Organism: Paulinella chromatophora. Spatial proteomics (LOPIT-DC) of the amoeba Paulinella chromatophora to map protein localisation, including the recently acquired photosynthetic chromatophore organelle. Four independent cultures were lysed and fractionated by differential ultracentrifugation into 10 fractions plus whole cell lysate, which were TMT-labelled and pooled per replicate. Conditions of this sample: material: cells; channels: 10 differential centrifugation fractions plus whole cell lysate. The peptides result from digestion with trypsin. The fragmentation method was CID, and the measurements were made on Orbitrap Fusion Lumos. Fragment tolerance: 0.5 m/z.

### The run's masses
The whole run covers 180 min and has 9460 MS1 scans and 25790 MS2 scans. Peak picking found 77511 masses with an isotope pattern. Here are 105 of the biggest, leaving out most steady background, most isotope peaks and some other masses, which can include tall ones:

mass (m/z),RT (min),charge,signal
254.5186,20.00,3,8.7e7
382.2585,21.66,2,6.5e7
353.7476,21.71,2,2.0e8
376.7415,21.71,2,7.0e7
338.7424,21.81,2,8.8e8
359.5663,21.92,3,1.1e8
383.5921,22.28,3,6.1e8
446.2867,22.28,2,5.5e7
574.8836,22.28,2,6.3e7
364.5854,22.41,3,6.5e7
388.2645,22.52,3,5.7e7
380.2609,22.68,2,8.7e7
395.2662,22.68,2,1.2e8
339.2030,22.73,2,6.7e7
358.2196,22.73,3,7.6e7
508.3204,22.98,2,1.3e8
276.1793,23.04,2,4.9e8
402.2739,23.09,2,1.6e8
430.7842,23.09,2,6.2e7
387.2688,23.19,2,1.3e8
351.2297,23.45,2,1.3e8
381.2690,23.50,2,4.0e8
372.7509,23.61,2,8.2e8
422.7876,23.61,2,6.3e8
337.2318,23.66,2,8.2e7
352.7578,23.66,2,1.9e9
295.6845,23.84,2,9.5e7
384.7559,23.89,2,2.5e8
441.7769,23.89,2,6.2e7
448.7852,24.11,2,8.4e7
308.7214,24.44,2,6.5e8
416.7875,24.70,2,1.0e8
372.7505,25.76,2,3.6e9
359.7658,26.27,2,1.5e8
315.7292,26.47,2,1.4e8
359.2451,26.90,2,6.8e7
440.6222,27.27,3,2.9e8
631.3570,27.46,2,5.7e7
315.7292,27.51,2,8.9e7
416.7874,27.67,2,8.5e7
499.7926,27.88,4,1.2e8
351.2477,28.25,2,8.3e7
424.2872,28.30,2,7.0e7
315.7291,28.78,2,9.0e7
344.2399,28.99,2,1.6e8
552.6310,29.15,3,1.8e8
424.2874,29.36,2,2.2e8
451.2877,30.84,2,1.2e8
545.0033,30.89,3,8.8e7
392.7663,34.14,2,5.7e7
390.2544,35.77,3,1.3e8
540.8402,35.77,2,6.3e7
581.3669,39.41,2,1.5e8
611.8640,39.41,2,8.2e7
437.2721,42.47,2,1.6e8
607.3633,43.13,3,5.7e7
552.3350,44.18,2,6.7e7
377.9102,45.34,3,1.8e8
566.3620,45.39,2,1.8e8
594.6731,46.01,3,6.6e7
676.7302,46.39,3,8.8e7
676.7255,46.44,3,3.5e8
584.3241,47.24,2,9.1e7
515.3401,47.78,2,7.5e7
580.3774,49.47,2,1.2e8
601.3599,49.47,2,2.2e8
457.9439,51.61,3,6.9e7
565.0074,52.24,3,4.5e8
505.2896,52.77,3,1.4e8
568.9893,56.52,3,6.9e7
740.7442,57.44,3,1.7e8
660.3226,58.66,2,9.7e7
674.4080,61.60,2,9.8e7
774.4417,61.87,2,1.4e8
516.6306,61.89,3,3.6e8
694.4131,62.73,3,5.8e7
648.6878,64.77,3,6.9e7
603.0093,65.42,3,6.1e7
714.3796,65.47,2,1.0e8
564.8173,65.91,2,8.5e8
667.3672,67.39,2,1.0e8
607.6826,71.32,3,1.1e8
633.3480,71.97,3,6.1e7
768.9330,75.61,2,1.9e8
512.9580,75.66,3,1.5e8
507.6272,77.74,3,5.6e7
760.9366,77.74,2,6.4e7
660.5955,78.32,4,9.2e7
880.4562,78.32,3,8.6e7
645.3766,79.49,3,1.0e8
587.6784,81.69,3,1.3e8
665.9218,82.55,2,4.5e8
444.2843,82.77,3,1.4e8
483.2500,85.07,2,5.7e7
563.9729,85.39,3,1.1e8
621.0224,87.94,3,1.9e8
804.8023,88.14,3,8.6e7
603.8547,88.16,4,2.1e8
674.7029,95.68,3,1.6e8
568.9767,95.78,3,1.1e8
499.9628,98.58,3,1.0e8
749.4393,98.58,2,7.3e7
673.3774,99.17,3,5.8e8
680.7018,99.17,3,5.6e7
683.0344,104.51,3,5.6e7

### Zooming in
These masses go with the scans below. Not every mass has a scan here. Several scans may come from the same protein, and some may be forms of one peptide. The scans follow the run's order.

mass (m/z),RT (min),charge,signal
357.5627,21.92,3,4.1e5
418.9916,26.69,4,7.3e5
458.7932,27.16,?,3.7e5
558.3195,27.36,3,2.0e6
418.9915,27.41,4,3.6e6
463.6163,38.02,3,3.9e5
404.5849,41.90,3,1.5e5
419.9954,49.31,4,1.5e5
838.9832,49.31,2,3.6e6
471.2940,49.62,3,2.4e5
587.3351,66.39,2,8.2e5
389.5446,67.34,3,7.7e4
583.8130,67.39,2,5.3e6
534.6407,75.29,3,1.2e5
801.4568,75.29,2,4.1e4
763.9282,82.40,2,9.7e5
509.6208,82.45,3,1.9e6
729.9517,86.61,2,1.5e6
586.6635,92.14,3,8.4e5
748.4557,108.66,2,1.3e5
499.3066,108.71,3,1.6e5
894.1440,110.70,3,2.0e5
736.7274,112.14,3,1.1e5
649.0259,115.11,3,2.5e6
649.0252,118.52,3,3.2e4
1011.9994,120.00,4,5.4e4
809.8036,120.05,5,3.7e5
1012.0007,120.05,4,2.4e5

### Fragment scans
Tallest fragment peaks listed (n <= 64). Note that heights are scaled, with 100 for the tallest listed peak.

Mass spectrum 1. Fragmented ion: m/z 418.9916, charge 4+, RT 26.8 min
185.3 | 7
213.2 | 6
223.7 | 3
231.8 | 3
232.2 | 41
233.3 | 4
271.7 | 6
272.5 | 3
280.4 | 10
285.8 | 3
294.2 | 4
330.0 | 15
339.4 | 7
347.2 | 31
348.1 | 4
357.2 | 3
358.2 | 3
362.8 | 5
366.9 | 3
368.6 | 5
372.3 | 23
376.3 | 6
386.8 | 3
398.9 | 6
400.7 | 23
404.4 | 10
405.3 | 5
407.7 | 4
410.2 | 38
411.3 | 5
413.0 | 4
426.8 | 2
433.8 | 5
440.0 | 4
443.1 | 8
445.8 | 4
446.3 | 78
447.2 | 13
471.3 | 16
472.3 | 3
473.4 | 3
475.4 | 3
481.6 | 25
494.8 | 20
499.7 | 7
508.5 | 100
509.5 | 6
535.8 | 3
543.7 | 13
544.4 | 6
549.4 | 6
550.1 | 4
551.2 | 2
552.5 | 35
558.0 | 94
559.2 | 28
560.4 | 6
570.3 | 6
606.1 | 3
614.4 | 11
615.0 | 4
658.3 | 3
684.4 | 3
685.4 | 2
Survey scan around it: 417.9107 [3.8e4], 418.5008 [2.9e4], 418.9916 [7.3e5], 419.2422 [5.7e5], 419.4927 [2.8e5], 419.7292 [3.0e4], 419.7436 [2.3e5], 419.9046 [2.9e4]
Best hit: (tmt)-QLVNHGHVLVN(deam)GR
Certainty: 98%
Other candidates: n/a
Source protein: 30S ribosomal protein S4 (rps4, B1X5C0, Paulinella chromatophora)
Annotated peaks: 508.5 b7^2, 558.0 b8^2, 446.3 y4, 232.2 y2, 410.2 b9^3, 552.5 y10^2, 347.2 y3, 559.2 y5, 481.6 b11^3, 372.3 b8^3, 471.3 b2, 447.2 y4 M+1, 614.4 b9^2, 280.4 y5^2, 443.1 b10^3, 560.4 y5 M+1, 570.3 b3, 358.2 b1, 472.3 b2 M+1, 684.4 b4, 426.8 y8^2

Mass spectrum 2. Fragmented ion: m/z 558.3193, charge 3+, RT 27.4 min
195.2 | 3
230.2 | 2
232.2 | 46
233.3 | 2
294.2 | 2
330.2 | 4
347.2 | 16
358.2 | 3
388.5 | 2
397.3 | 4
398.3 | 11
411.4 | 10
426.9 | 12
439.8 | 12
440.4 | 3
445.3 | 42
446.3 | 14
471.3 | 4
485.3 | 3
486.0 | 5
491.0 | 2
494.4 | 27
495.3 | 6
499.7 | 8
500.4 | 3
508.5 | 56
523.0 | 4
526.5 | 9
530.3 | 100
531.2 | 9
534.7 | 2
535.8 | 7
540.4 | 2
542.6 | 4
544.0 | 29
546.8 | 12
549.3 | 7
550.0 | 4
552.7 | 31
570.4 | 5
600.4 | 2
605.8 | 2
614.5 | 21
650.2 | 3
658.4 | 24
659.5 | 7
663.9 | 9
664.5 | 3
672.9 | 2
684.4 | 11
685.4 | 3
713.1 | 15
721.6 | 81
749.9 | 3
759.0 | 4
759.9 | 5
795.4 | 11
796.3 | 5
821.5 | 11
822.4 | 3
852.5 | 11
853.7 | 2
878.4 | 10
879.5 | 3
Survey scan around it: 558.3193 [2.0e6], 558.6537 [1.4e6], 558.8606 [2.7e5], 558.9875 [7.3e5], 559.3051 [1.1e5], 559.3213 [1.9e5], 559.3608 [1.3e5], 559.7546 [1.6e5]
The same neutral mass as scan 1, at another charge. Shared peaks include that scan's b3, b4, b7^2, b9^2, y2, y3, y4 and y8^2.
Best hit: (tmt)-QLVNHGHVLVN(deam)GR
Certainty: 99%
Other candidates: n/a
Source protein: 30S ribosomal protein S4 (rps4, B1X5C0, Paulinella chromatophora)
Annotated peaks: 721.6 b11^2, 508.5 b7^2, 232.2 y2, 658.4 y6 or y12^2, 614.5 b9^2, 347.2 y3, 446.3 y4, 426.9 y8^2, 439.8 b6^2, 795.4 y7, 852.5 y8, 398.3 y7^2, 821.5 b5, 684.4 b4, 411.4 b5^2, 878.4 b6, 663.9 b10^2, 570.4 b3, 796.3 y7 M+1, 471.3 b2, 749.9 b12^2, 685.4 b4 M+1, 822.4 b5 M+1, 358.2 b1, 879.5 b6 M+1

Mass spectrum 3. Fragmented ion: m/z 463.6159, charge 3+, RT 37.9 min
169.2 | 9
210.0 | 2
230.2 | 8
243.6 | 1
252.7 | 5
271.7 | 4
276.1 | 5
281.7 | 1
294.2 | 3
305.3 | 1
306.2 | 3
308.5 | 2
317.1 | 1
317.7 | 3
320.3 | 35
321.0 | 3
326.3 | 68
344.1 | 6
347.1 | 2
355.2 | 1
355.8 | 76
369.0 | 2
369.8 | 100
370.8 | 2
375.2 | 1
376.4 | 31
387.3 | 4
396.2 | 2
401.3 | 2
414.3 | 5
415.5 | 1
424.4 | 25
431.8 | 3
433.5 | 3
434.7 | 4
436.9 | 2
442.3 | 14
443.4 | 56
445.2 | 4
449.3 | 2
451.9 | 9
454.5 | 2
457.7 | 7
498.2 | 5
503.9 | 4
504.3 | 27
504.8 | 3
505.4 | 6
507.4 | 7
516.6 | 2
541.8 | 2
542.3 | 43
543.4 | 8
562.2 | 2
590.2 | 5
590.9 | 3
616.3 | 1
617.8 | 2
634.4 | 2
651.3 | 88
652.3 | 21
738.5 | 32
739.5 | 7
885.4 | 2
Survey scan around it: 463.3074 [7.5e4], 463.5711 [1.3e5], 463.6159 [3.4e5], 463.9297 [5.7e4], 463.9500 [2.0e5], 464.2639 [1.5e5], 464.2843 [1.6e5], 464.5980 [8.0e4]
Best hit: (tmt)-IAQPVM(ox)QK(tmt)
Certainty: 99%
Other candidates: n/a
Source protein: Putative inner membrane protein translocase component YidC (PCC_0728, B1X5C4, Paulinella chromatophora)
Annotated peaks: 369.8 b5^2, 651.3 y3, 326.3 y3^2, 443.4 b6^2, 542.3 b3, 320.3 b4^2, 738.5 b5, 376.4 y1, 504.3 y2, 424.4 y5^2, 652.3 y3 M+1, 543.4 b3 M+1, 507.4 b7^2, 739.5 b5 M+1, 252.7 y2^2, 414.3 b2, 634.4 y3-17, 415.5 b2 M+1

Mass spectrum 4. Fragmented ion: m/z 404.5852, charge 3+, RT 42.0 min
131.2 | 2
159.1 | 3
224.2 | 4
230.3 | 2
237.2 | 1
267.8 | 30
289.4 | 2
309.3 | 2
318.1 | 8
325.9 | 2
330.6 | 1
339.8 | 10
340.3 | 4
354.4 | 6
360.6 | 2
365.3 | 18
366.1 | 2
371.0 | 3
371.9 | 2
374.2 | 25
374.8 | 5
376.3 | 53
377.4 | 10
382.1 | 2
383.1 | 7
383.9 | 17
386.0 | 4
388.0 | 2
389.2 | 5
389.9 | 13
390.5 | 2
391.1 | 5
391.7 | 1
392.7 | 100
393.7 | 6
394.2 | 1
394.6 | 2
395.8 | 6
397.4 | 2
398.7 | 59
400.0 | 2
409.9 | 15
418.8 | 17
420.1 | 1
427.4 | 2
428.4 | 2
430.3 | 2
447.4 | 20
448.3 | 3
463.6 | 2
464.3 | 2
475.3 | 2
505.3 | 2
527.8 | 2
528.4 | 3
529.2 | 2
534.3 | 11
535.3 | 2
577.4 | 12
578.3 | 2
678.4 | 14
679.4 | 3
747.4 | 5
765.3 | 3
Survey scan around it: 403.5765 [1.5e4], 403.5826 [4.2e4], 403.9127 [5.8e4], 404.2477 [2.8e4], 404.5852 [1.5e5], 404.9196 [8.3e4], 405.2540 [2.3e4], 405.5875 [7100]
Best hit: (tmt)-AYLTSAK(tmt)
Certainty: 85%
Other candidates: n/a
Source protein: NAD(P)H-quinone oxidoreductase subunit N, organellar chromatophore (ndhN, B1X509, Paulinella chromatophora)
Annotated peaks: 398.7 precursor-18^3, 376.3 y1, 267.8 y3^2, 374.2 b5-18^2, 447.4 y2 or y6-18^2, 418.8 b6^2, 409.9 b6-18^2, 678.4 b4, 577.4 b3, 534.3 y3, 377.4 y1 M+1, 339.8 b4^2, 318.1 y4^2, 224.2 y2^2, 679.4 b4 M+1, 535.3 y3 M+1, 430.3 y2-17, 578.3 b3 M+1

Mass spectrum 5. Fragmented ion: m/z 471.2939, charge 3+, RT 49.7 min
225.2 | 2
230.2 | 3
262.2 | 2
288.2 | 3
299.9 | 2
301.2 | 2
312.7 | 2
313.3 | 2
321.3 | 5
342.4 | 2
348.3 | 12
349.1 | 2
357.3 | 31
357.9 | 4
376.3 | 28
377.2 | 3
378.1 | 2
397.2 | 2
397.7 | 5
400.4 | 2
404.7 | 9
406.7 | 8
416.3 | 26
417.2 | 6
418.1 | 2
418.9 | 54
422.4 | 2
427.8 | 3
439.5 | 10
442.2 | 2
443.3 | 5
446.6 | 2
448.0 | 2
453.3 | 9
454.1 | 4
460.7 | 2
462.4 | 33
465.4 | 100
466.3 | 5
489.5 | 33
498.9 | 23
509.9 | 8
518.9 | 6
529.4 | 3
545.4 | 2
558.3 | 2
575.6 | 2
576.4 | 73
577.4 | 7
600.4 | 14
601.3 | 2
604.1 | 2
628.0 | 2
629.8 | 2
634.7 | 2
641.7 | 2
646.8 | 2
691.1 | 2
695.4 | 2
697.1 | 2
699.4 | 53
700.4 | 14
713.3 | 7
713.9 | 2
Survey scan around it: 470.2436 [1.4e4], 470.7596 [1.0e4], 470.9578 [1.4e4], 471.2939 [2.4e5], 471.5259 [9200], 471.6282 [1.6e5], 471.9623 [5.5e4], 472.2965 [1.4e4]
Best hit: (tmt)-ADIAVHSLK(tmt)
Certainty: 99%
Other candidates: n/a
Source protein: Porphobilinogen deaminase (hemC, B1X5Q3, Paulinella chromatophora)
Annotated peaks: 465.4 precursor-18^3, 576.4 y3, 418.9 b6^2, 699.4 b5, 462.4 b7^2, 489.5 y2, 357.3 y4^2, 376.3 y1, 416.3 b2, 498.9 y7^2, 600.4 b4, 700.4 b5 M+1, 348.3 y4-18^2, 453.3 b7-18^2, 406.7 y5^2, 577.4 y3 M+1, 518.9 b8^2, 417.2 b2 M+1, 377.2 y1 M+1, 529.4 b3, 442.2 y6^2, 601.3 b4 M+1

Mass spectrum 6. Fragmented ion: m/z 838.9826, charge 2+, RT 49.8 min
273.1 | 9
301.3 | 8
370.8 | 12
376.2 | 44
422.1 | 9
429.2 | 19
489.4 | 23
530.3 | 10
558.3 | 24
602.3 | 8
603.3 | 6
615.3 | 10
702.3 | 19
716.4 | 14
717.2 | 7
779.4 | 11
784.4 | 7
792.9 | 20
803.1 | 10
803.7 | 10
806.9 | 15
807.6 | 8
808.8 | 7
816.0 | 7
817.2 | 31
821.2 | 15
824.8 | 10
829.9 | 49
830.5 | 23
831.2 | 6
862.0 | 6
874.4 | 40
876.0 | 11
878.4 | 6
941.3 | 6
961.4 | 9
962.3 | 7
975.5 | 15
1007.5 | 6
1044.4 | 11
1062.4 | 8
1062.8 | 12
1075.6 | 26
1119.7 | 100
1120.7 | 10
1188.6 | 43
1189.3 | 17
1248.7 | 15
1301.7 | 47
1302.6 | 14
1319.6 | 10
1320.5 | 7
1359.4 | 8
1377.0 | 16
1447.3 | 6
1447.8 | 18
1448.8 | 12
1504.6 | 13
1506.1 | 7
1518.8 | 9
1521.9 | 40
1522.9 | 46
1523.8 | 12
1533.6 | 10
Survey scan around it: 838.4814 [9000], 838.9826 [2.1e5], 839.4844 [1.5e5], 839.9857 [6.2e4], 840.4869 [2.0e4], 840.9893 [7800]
Best hit: (tmt)-AQEGSTGTNLLK(tmt)
Certainty: 99%
Other candidates: n/a
Source protein: 30S ribosomal protein S4 (rps4, B1X5C0, Paulinella chromatophora)
Annotated peaks: 1119.7 y9, 829.9 precursor-18^2, 1301.7 b11, 376.2 y1, 1188.6 b10, 874.4 y6, 1075.6 b9, 558.3 b3, 489.4 y2, 702.3 b5, 429.2 b2, 975.5 y7, 1248.7 y10, 1302.6 b11 M+1, 716.4 y4, 1120.7 y9 M+1, 530.3 a3, 615.3 b4, 273.1 a1, 961.4 b8, 602.3 y3, 717.2 y4 M+1

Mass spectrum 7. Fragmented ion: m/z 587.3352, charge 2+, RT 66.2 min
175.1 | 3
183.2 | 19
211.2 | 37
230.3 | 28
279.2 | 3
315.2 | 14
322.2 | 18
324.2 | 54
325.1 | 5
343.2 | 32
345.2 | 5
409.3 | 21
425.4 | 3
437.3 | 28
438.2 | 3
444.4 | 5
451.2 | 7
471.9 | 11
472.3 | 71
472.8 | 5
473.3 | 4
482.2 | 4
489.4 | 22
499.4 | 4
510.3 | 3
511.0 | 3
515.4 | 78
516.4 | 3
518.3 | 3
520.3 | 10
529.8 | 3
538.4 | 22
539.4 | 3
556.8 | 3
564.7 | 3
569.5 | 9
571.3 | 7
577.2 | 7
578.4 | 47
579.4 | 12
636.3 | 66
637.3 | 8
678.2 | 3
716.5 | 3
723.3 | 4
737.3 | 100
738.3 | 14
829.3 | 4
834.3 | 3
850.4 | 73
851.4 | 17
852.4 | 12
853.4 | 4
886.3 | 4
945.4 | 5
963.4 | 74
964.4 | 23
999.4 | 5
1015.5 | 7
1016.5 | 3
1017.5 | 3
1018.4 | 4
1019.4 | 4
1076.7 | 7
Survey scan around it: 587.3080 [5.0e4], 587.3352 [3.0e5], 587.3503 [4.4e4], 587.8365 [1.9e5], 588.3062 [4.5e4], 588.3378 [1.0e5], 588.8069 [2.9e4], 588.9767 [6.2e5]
Best hit: PLLLTGQEFR
Certainty: 99%
Other candidates: n/a
Source protein: NAD(P)H-quinone oxidoreductase subunit N, organellar chromatophore (ndhN, B1X509, Paulinella chromatophora)
Annotated peaks: 737.3 y6, 963.4 y8, 850.4 y7, 636.3 y5, 324.2 b3, 578.4 precursor-18^2, 211.2 b2, 437.3 b4, 964.4 y8 M+1, 538.4 b5, 409.3 a4, 183.2 a2, 322.2 y2, 851.4 y7 M+1, 738.3 y6 M+1, 520.3 b5-18, 637.3 y5 M+1, 451.2 y3, 1076.7 y9, 999.4 b9, 482.2 y8^2, 438.2 b4 M+1, 539.4 b5 M+1, 175.1 y1

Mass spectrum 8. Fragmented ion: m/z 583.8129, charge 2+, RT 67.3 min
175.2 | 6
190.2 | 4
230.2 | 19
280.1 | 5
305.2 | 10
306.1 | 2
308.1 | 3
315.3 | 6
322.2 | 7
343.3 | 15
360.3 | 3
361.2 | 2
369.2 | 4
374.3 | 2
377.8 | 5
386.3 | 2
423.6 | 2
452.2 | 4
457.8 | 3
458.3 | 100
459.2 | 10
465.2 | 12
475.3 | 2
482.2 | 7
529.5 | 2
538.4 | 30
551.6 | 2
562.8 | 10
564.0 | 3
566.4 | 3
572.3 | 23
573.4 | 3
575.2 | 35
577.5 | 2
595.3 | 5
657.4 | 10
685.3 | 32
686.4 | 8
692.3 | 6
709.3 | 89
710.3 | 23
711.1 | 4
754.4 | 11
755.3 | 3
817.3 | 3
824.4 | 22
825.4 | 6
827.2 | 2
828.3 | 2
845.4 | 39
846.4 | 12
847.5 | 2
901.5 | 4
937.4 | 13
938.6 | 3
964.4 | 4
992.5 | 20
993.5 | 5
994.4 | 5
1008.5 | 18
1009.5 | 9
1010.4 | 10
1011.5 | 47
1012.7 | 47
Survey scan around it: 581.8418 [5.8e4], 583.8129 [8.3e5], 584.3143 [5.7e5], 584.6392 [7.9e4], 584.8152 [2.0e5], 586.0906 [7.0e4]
Best hit: (tmt)-LDNIC(cam)FR
Certainty: 99%
Other candidates: n/a
Source protein: 30S ribosomal protein S4 (rps4, B1X5C0, Paulinella chromatophora)
Annotated peaks: 458.3 b2, 709.3 y5, 845.4 b5, 575.2 precursor-18^2, 685.3 b4, 710.3 y5 M+1, 572.3 b3, 824.4 y6, 992.5 b6, 343.3 b1, 465.2 y3-17, 846.4 b5 M+1, 305.2 y2-17, 459.2 b2 M+1, 657.4 a4, 686.4 b4 M+1, 482.2 y3, 322.2 y2, 175.2 y1, 692.3 y5-17, 315.3 a1, 825.4 y6 M+1, 993.5 b6 M+1, 595.3 y4, 573.4 b3 M+1

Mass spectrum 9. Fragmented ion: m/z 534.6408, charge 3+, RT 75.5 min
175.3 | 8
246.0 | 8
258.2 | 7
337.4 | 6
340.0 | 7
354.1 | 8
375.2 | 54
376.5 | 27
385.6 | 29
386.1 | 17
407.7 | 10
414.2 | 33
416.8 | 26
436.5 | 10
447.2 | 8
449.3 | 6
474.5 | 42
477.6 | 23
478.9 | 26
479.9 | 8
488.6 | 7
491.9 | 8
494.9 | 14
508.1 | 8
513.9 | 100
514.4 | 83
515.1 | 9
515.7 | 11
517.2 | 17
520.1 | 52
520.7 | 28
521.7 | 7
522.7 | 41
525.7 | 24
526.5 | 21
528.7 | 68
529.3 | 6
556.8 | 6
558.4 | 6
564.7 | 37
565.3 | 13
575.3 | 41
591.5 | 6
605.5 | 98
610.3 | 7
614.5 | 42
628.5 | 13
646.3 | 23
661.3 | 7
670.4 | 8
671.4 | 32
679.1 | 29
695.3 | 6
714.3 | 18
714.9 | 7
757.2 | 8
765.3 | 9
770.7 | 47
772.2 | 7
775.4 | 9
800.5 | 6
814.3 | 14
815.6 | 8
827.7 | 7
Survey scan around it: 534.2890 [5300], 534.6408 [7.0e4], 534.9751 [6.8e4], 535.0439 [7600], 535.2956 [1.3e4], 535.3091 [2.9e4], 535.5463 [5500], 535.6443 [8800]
Best hit: (tmt)-ISAIGVGEATVEAR
Certainty: 99%
Other candidates: n/a
Source protein: Putative inner membrane protein translocase component YidC (PCC_0728, B1X5C4, Paulinella chromatophora)
Annotated peaks: 605.5 b11-18^2, 514.4 b9^2, 528.7 precursor-18^3, 375.2 y3, 770.7 b6, 474.5 y4, 614.5 b4 or b11^2, 575.3 y5, 564.7 b10^2, 414.2 b7^2, 671.4 b5, 679.1 b12^2, 416.8 y8^2, 478.9 b8^2, 646.3 y6, 714.3 b13^2, 494.9 y10^2, 775.4 y7, 175.3 y1, 827.7 b7, 558.4 y5-17

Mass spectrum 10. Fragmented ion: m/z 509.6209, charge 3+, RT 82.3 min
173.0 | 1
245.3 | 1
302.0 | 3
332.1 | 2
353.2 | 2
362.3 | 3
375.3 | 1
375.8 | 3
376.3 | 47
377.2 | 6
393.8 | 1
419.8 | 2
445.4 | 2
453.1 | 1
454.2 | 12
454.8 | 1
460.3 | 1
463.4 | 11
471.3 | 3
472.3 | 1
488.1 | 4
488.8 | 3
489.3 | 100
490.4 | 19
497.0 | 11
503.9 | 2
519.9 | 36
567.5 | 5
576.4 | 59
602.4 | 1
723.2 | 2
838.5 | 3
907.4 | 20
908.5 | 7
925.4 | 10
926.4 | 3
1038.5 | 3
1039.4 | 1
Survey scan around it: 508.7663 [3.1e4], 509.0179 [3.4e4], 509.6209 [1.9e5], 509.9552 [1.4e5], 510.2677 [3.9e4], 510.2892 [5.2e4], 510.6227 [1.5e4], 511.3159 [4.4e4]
Best hit: (tmt)-SGDSFDSILK(tmt)
Certainty: 99%
Other candidates: n/a
Source protein: Putative inner membrane protein translocase component YidC (PCC_0728, B1X5C4, Paulinella chromatophora)
Annotated peaks: 489.3 y2 or b3, 576.4 b9^2 or b4, 376.3 y1, 519.9 y7^2 or b8^2, 907.4 b7-18, 454.2 b7-18^2, 463.4 b7^2, 925.4 b7, 908.5 b7-18 M+1, 377.2 y1 M+1, 567.5 b9-18^2, 838.5 b6, 926.4 b7 M+1, 302.0 y3^2, 362.3 b5^2, 723.2 b5, 353.2 b5-18^2

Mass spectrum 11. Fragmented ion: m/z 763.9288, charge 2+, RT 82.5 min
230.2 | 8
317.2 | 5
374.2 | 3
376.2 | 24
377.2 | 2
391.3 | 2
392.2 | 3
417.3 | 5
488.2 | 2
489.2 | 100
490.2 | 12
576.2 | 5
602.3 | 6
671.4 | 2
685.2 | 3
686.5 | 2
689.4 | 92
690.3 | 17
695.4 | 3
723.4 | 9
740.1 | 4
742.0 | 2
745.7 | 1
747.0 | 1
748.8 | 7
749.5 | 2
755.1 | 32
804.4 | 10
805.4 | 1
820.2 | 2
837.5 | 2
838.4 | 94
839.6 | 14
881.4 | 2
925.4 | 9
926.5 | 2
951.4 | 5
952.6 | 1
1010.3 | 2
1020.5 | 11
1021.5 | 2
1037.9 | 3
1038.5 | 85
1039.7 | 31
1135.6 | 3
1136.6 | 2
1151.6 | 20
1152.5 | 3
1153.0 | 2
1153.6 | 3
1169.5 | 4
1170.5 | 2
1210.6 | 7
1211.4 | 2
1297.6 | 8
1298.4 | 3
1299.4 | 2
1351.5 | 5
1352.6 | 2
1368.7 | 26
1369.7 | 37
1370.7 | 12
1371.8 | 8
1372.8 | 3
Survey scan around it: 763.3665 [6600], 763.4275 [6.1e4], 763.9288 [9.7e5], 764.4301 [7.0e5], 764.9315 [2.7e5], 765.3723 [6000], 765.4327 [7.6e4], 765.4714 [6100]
The same neutral mass as scan 10, in a different charge state and at about the same time. Shared peaks include that scan's b5, b6, b7 and y1.
Best hit: (tmt)-SGDSFDSILK(tmt)
Certainty: 99%
Other candidates: n/a
Source protein: Putative inner membrane protein translocase component YidC (PCC_0728, B1X5C4, Paulinella chromatophora)
Annotated peaks: 489.2 b3 or y2, 838.4 b6, 689.4 y4, 1038.5 y7, 755.1 precursor-18^2, 1039.7 y7 M+1, 376.2 y1, 1151.6 b9, 690.3 y4 M+1, 1020.5 b8-18, 804.4 y5, 925.4 b7, 723.4 b5, 1210.6 y9, 602.3 y3, 951.4 y6, 576.2 b4, 317.2 b1, 695.4 a5, 374.2 b2, 1135.6 y8-18, 1153.6 y8, 1152.5 b9 M+1, 926.5 b7 M+1, 671.4 y4-18, 1211.4 y9 M+1, 377.2 y1 M+1, 1021.5 b8-18 M+1, 952.6 y6 M+1, 805.4 y5 M+1

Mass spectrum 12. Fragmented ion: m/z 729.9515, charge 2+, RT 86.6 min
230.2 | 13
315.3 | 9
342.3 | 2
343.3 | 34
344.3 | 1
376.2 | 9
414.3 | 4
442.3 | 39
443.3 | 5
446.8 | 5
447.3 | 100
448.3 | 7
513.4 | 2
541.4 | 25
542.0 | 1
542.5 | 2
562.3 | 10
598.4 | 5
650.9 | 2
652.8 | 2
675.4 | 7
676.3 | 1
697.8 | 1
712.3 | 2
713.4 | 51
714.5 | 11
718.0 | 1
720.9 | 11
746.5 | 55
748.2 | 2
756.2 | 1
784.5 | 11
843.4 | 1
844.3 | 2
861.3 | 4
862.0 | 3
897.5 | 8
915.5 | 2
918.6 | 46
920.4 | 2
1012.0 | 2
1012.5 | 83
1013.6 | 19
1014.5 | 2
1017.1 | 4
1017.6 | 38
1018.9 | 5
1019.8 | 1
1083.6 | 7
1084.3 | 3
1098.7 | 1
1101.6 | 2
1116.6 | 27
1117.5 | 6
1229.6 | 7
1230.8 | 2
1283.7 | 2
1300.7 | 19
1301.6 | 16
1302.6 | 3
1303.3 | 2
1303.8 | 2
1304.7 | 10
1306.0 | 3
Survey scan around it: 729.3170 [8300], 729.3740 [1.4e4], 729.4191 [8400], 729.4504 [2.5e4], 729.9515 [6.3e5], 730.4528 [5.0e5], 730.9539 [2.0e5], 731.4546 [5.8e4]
Best hit: (tmt)-LVVEINDAK(tmt)
Certainty: 55%
Other candidates: (tmt)-LVVEIDNAK(tmt), probability 15%
Annotated peaks (first sequence): 447.3 y2, 1012.5 b7, 918.6 y6, 442.3 b2, 1017.6 y7, 343.3 b1, 1116.6 y8, 541.4 b3, 1013.6 b7 M+1, 720.9 precursor-18^2, 562.3 y3, 376.2 y1, 315.3 a1, 897.5 b6, 448.3 y2 M+1, 1083.6 b8, 1117.5 y8 M+1, 443.3 b2 M+1, 414.3 a2, 1098.7 y8-18

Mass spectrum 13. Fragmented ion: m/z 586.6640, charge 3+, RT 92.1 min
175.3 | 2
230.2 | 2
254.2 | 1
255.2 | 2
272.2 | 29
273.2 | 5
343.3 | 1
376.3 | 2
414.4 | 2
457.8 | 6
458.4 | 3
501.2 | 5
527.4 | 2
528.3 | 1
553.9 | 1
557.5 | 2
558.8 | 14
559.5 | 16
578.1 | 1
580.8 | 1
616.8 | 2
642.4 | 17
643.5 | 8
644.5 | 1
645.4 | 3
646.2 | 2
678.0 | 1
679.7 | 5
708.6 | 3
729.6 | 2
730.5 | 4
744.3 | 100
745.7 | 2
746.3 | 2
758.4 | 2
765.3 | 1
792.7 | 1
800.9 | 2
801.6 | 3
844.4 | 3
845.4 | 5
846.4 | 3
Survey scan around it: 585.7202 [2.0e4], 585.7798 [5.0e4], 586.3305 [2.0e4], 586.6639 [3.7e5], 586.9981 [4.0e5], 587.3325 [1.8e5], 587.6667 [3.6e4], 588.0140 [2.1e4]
Best hit: (tmt)-IAIN(deam)SDRLPFEPR
Certainty: 99%
Other candidates: n/a
Source protein: Putative inner membrane protein translocase component YidC (PCC_0728, B1X5C4, Paulinella chromatophora)
Annotated peaks: 744.3 b11^2, 272.2 y2, 642.4 b4, 558.8 y9^2, 643.5 b4 M+1, 457.8 y7^2, 844.4 b6, 645.4 y5, 708.6 y12^2, 557.5 b8^2, 527.4 b3, 255.2 y2-17, 758.4 y6

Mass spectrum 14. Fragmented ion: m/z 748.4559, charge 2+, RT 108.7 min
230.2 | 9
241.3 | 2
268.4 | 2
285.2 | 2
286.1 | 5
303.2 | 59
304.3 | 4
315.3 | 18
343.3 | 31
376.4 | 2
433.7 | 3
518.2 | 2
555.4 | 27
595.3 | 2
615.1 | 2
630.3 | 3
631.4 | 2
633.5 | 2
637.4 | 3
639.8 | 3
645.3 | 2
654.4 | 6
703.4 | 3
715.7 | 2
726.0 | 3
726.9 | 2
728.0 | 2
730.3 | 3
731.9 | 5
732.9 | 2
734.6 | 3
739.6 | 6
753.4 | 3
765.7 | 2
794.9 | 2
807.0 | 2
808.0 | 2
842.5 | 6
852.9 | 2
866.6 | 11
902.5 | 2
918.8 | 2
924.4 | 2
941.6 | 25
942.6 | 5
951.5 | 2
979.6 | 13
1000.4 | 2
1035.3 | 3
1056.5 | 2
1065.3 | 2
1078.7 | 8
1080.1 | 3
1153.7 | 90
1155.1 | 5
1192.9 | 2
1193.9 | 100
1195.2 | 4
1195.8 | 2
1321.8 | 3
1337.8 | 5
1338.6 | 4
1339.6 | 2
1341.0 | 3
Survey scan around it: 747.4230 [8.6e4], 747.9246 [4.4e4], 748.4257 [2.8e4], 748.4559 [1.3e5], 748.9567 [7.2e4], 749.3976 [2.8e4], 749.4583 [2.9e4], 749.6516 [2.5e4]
Best hit: (tmt)-LPDVVILVDQR
Certainty: 99%
Other candidates: n/a
Source protein: Small ribosomal subunit protein uS2c (rps2, B1X437, Paulinella chromatophora)
Annotated peaks: 1193.9 b9, 1153.7 y10, 303.2 y2, 343.3 b1, 555.4 b3, 941.6 y8, 315.3 a1, 979.6 b7, 866.6 b6, 1078.7 b8, 739.6 precursor-18^2, 842.5 y7, 654.4 b4, 286.1 y2-17, 942.6 y8 M+1, 753.4 b5, 1321.8 b10, 630.3 y5, 637.4 b4-17, 285.2 y2-18

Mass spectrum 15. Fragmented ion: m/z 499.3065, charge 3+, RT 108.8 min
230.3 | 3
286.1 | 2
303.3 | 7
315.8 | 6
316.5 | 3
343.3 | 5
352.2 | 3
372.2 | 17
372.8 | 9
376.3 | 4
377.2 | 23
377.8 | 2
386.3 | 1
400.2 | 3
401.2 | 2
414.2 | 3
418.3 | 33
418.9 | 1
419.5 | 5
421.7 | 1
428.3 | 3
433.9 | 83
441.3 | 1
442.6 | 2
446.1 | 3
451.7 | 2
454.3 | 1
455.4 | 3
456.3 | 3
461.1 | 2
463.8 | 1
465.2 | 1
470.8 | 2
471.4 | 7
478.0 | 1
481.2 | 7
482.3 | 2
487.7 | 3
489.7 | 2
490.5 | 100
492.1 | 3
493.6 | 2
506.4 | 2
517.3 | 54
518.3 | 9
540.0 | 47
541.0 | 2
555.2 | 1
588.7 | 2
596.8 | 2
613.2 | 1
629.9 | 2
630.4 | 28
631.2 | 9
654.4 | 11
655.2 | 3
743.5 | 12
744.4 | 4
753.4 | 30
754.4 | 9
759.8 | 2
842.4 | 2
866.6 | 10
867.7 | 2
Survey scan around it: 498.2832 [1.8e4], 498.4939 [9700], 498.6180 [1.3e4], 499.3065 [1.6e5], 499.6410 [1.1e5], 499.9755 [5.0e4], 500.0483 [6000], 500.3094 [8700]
Same neutral mass as scan 14, in a different charge state and at about the same time. Shared peaks include scan 14's b1, b4, b5, b6, y2 and y5.
Best hit: (tmt)-LPDVVILVDQR
Certainty: 99%
Other candidates: n/a
Source protein: Small ribosomal subunit protein uS2c (rps2, B1X437, Paulinella chromatophora)
Annotated peaks: 490.5 b7^2, 433.9 b6^2, 517.3 y4, 540.0 b8^2, 418.3 y3, 753.4 b5, 630.4 y5, 377.2 b5^2, 372.2 y6^2, 743.5 y6, 654.4 b4, 866.6 b6, 754.4 b5 M+1, 518.3 y4 M+1, 471.4 y8^2, 303.3 y2, 315.8 y5^2, 343.3 b1, 744.4 y6 M+1, 655.2 b4 M+1, 400.2 y3-18, 867.7 b6 M+1

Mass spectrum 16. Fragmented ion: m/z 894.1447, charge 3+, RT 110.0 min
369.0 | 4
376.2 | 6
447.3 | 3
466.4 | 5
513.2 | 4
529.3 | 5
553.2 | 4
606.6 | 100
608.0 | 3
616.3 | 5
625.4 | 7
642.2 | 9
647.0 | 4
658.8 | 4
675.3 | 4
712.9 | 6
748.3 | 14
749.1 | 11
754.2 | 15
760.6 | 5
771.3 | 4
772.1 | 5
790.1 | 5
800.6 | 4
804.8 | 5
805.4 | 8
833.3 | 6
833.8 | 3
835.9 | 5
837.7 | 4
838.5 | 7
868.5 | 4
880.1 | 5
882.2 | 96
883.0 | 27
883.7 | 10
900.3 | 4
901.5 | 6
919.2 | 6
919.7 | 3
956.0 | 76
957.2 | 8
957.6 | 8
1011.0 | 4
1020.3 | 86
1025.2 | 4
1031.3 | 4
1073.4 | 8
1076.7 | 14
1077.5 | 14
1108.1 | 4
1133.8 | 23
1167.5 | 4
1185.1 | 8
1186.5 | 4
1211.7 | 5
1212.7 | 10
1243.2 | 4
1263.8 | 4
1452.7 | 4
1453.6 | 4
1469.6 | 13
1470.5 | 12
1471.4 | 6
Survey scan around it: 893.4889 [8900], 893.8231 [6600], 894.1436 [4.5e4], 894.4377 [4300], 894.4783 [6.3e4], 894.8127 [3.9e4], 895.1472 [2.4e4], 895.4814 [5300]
Best hit: LAETNLEFPGLANVPPHLEFDK(tmt)
Certainty: 99%
Other candidates: n/a
Source protein: 30S ribosomal protein S4 (rps4, B1X5C0, Paulinella chromatophora)
Annotated peaks: 606.6 y8^2, 882.2 y14^2, 1020.3 y16^2, 956.0 y15^2, 1133.8 y18^2, 754.2 b7-17, 748.3 y11^2, 1076.7 y17^2, 1469.6 b14, 1470.5 b14 M+1, 642.2 b6, 805.4 y12^2, 957.6 b18^2, 712.9 y10^2, 376.2 y1, 1211.7 y8, 529.3 b5, 771.3 b7

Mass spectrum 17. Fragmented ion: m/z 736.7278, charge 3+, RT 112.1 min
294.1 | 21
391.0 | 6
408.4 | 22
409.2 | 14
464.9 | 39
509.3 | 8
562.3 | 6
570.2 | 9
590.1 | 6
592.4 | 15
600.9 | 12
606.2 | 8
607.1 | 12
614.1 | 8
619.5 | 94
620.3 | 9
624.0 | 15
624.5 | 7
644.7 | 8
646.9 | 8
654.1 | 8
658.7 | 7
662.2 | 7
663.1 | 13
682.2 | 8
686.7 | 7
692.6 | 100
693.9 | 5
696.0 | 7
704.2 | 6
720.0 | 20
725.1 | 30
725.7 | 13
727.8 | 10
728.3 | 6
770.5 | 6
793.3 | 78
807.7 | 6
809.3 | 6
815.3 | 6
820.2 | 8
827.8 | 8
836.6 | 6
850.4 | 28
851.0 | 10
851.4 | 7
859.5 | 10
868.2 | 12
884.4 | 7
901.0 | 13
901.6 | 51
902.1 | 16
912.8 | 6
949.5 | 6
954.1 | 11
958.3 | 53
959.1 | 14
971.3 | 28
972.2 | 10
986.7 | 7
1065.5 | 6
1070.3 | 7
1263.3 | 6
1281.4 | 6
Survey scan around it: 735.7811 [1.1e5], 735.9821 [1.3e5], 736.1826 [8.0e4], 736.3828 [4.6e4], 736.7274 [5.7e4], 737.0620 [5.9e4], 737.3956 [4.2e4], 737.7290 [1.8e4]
Best hit: (tmt)-K(tmt)LDIPLVSM(ox)LDTNC(cam)D
Certainty: 99%
Other candidates: n/a
Source protein: Small ribosomal subunit protein uS2c (rps2, B1X437, Paulinella chromatophora)
Annotated peaks: 619.5 b7^2, 793.3 b10^2, 958.3 b13^2, 464.9 b4^2, 850.4 b11^2, 971.3 y8, 408.4 b3^2 or y3, 294.1 y2, 624.0 y5, 663.1 b8^2, 901.0 b12^2, 972.2 y8 M+1, 570.2 b6^2, 509.3 y4, 606.2 y5-18, 884.4 y7, 1070.3 y9, 391.0 y3-17

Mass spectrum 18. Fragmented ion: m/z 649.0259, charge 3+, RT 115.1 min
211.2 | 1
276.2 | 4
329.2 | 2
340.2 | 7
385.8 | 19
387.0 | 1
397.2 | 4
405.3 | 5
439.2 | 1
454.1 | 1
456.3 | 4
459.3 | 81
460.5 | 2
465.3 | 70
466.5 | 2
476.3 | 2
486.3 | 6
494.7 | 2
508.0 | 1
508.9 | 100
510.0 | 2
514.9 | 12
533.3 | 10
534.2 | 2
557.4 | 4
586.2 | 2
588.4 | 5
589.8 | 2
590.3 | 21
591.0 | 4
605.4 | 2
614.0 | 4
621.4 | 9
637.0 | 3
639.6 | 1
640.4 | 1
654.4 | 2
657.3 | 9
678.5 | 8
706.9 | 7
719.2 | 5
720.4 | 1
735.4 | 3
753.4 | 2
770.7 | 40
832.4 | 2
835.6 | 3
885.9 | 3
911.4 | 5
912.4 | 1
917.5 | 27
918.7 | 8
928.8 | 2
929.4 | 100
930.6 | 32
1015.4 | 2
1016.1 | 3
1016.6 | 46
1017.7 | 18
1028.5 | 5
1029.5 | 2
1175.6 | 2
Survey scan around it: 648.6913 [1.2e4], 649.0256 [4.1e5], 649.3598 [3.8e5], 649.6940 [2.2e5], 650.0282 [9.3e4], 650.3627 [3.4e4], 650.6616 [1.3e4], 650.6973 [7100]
Best hit: (tmt)-DGALALFVPLEGGAETR
Certainty: 99%
Other candidates: n/a
Source protein: NAD(P)H-quinone oxidoreductase subunit N, organellar chromatophore (ndhN, B1X509, Paulinella chromatophora)
Annotated peaks: 508.9 b8^2, 929.4 y9, 459.3 b7^2, 465.3 y9^2, 1016.6 b8, 770.7 b14^2, 930.6 y9 M+1, 917.5 b7, 590.3 y6, 385.8 b6^2, 1017.7 b8 M+1, 514.9 y10^2, 533.3 y5, 657.3 b5, 678.5 b11^2, 918.7 b7 M+1, 706.9 b12^2, 911.4 y9-18, 1028.5 y10, 719.2 y7, 588.4 y11^2, 405.3 y3, 557.4 b9^2, 276.2 y2, 614.0 b10^2, 735.4 b13^2, 885.9 b16^2, 835.6 b15^2, 476.3 y4, 534.2 y5 M+1, 832.4 y8, 1175.6 y11, 1029.5 y10 M+1, 720.4 y7 M+1, 912.4 y9-18 M+1

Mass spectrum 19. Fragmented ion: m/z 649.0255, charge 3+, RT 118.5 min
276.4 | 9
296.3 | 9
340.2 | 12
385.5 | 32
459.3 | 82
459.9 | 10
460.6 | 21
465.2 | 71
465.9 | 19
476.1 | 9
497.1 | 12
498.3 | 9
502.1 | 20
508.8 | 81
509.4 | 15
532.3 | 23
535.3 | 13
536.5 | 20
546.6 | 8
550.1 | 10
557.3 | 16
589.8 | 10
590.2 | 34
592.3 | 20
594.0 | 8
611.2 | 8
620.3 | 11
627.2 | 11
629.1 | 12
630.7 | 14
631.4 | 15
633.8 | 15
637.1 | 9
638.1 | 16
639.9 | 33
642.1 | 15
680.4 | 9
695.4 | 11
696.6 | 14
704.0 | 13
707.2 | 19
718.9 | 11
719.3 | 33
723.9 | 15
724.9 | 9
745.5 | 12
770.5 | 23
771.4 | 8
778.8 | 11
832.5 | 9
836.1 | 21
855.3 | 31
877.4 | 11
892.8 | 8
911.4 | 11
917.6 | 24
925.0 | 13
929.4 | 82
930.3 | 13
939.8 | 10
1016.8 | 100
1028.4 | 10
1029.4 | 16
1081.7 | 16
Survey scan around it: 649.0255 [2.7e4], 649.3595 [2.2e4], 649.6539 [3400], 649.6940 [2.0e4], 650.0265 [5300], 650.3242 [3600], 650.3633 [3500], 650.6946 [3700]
The same precursor as scan 18, but 3 min later. Recurring here: that scan's b12^2, y4, y6, y7, y8, y9, y9^2 and y10.
Best hit: (tmt)-DGALALFVPLEGGAETR
Certainty: 99%
Other candidates: n/a
Source protein: NAD(P)H-quinone oxidoreductase subunit N, organellar chromatophore (ndhN, B1X509, Paulinella chromatophora)
Annotated peaks: 1016.8 b8, 459.3 b7^2 or y4-17, 929.4 y9, 508.8 b8^2, 465.2 y9^2, 590.2 y6, 719.3 y7, 917.6 b7, 770.5 b6, 707.2 b12^2, 557.3 b9^2, 930.3 y9 M+1, 1028.4 y10, 680.4 y13^2, 832.5 y8, 476.1 y4, 771.4 b6 M+1

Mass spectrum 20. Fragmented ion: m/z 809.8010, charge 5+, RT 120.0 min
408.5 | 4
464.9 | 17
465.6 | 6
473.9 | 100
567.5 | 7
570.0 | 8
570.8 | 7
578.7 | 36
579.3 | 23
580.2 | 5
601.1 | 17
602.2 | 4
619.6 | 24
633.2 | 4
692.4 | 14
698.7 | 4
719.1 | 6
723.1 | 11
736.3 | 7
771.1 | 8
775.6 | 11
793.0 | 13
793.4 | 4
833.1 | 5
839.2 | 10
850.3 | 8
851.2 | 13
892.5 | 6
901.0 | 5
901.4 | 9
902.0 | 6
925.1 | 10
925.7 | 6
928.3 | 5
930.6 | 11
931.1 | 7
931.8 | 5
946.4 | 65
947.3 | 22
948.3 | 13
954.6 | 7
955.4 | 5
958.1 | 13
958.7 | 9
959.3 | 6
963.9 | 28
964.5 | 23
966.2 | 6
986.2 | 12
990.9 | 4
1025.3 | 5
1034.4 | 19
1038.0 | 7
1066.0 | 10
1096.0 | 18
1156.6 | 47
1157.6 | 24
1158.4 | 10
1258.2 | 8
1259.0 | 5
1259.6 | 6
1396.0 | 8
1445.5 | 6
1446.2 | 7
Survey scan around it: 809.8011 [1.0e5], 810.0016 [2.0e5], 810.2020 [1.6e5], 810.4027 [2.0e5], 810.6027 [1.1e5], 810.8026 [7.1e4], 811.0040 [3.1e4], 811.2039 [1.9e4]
Against scan 17, this peptide measures about 1836.81 Da heavier. The peaks in common include that scan's b4^2, b7^2, b10^2, b12^2 and b13^2.
Best hit: (tmt)-K(tmt)LDIPLVSM(ox)LDTNC(cam)DPDLC(cam)DVPIPC(cam)NDDAVR
Certainty: 99%
Other candidates: n/a
Source protein: Small ribosomal subunit protein uS2c (rps2, B1X437, Paulinella chromatophora)
Annotated peaks: 473.9 y8^2, 946.4 y8, 1156.6 y10, 578.7 y10^2, 619.6 b7^2, 1157.6 y10 M+1, 947.3 y8 M+1, 1096.0 b15^2, 464.9 b4^2, 793.0 b10^2, 958.1 b13^2, 986.2 y17^2, 1066.0 y18^2, 901.4 b12^2, 1258.2 b18^2, 1038.0 b14^2

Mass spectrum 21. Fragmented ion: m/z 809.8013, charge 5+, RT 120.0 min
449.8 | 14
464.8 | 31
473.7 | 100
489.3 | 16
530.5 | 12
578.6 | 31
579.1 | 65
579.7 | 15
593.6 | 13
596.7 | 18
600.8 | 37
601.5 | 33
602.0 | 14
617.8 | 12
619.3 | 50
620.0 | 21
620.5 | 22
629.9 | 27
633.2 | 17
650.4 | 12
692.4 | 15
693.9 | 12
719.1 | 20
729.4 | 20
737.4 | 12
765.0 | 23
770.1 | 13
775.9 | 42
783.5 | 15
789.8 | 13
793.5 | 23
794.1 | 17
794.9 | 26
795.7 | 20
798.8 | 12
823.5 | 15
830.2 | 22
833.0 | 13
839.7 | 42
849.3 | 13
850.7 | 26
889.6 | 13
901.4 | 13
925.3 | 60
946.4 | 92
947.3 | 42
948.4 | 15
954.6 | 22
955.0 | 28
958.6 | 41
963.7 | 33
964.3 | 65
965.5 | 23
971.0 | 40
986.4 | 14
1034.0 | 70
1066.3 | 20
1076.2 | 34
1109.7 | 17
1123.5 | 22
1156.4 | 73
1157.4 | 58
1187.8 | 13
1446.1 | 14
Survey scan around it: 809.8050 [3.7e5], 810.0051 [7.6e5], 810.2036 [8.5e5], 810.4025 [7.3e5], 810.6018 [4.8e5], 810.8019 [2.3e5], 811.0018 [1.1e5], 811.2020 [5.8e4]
The same precursor as scan 20 and at about the same time. The peaks in common include scan 20's b4^2, b7^2, y8, y8^2, y10 and y18^2.
Best hit: (tmt)-K(tmt)LDIPLVSM(ox)LDTNC(cam)DPDLC(cam)DVPIPC(cam)NDDAVR
Certainty: 90%
Other candidates: n/a
Source protein: Small ribosomal subunit protein uS2c (rps2, B1X437, Paulinella chromatophora)
Annotated peaks: 473.7 y8^2, 946.4 y8, 1156.4 y10, 1157.4 y10 M+1, 619.3 b7^2, 947.3 y8 M+1, 464.8 b4^2, 850.7 b11^2, 1123.5 y19^2, 1066.3 y18^2, 849.3 y7, 530.5 y9^2

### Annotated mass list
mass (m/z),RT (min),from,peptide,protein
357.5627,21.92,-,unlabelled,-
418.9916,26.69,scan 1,(tmt)-QLVNHGHVLVN(deam)GR,rps4
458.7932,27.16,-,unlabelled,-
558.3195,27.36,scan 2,(tmt)-QLVNHGHVLVN(deam)GR,rps4
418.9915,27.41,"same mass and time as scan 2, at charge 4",(tmt)-QLVNHGHVLVN(deam)GR,rps4
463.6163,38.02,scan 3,(tmt)-IAQPVM(ox)QK(tmt),Putative inner membrane protein translocase component YidC (B1X5C4)
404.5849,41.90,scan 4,(tmt)-AYLTSAK(tmt),ndhN
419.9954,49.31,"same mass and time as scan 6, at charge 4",(tmt)-AQEGSTGTNLLK(tmt),rps4
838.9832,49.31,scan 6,(tmt)-AQEGSTGTNLLK(tmt),rps4
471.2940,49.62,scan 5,(tmt)-ADIAVHSLK(tmt),hemC
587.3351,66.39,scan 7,PLLLTGQEFR,ndhN
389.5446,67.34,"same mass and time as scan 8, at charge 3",(tmt)-LDNIC(cam)FR,rps4
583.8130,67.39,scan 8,(tmt)-LDNIC(cam)FR,rps4
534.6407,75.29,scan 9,(tmt)-ISAIGVGEATVEAR,Putative inner membrane protein translocase component YidC (B1X5C4)
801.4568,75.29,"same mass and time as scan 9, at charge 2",(tmt)-ISAIGVGEATVEAR,Putative inner membrane protein translocase component YidC (B1X5C4)
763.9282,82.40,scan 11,(tmt)-SGDSFDSILK(tmt),Putative inner membrane protein translocase component YidC (B1X5C4)
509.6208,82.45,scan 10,(tmt)-SGDSFDSILK(tmt),Putative inner membrane protein translocase component YidC (B1X5C4)
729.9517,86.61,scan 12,(tmt)-LVVEINDAK(tmt) (uncertain),-
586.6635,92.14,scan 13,(tmt)-IAIN(deam)SDRLPFEPR,Putative inner membrane protein translocase component YidC (B1X5C4)
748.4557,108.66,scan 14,(tmt)-LPDVVILVDQR,rps2
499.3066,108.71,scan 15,(tmt)-LPDVVILVDQR,rps2
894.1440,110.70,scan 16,LAETNLEFPGLANVPPHLEFDK(tmt),rps4
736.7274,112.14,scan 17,(tmt)-K(tmt)LDIPLVSM(ox)LDTNC(cam)D,rps2
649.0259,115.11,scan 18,(tmt)-DGALALFVPLEGGAETR,ndhN
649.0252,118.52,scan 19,(tmt)-DGALALFVPLEGGAETR,ndhN
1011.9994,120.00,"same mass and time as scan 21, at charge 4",(tmt)-K(tmt)LDIPLVSM(ox)LDTNC(cam)DPDLC(cam)DVPIPC(cam)NDDAVR,rps2
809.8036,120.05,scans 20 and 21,(tmt)-K(tmt)LDIPLVSM(ox)LDTNC(cam)DPDLC(cam)DVPIPC(cam)NDDAVR,rps2
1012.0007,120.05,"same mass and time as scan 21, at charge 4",(tmt)-K(tmt)LDIPLVSM(ox)LDTNC(cam)DPDLC(cam)DVPIPC(cam)NDDAVR,rps2

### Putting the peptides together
- Scans 1, 2, 6, 8 and 16: 4 peptides of 30S ribosomal protein S4 (rps4, B1X5C0, Paulinella chromatophora). These scans cover residues 76-87, 93-99, 111-123 and 149-170 of its 203 residues.
- Scans 3, 9, 10, 11 and 13: 4 peptides of Putative inner membrane protein translocase component YidC (PCC_0728, B1X5C4, Paulinella chromatophora). These scans cover residues 55-62, 184-193, 222-235 and 367-379 of its 382 residues.
- Scans 4, 7, 18 and 19: 3 peptides of NAD(P)H-quinone oxidoreductase subunit N, organellar chromatophore (ndhN, B1X509, Paulinella chromatophora). These scans cover residues 2-11, 17-33 and 45-51 of its 158 residues.
- Scans 14, 15, 17, 20 and 21: 3 peptides of Small ribosomal subunit protein uS2c (rps2, B1X437, Paulinella chromatophora). These scans cover residues 157-167 and 178-208 of its 239 residues.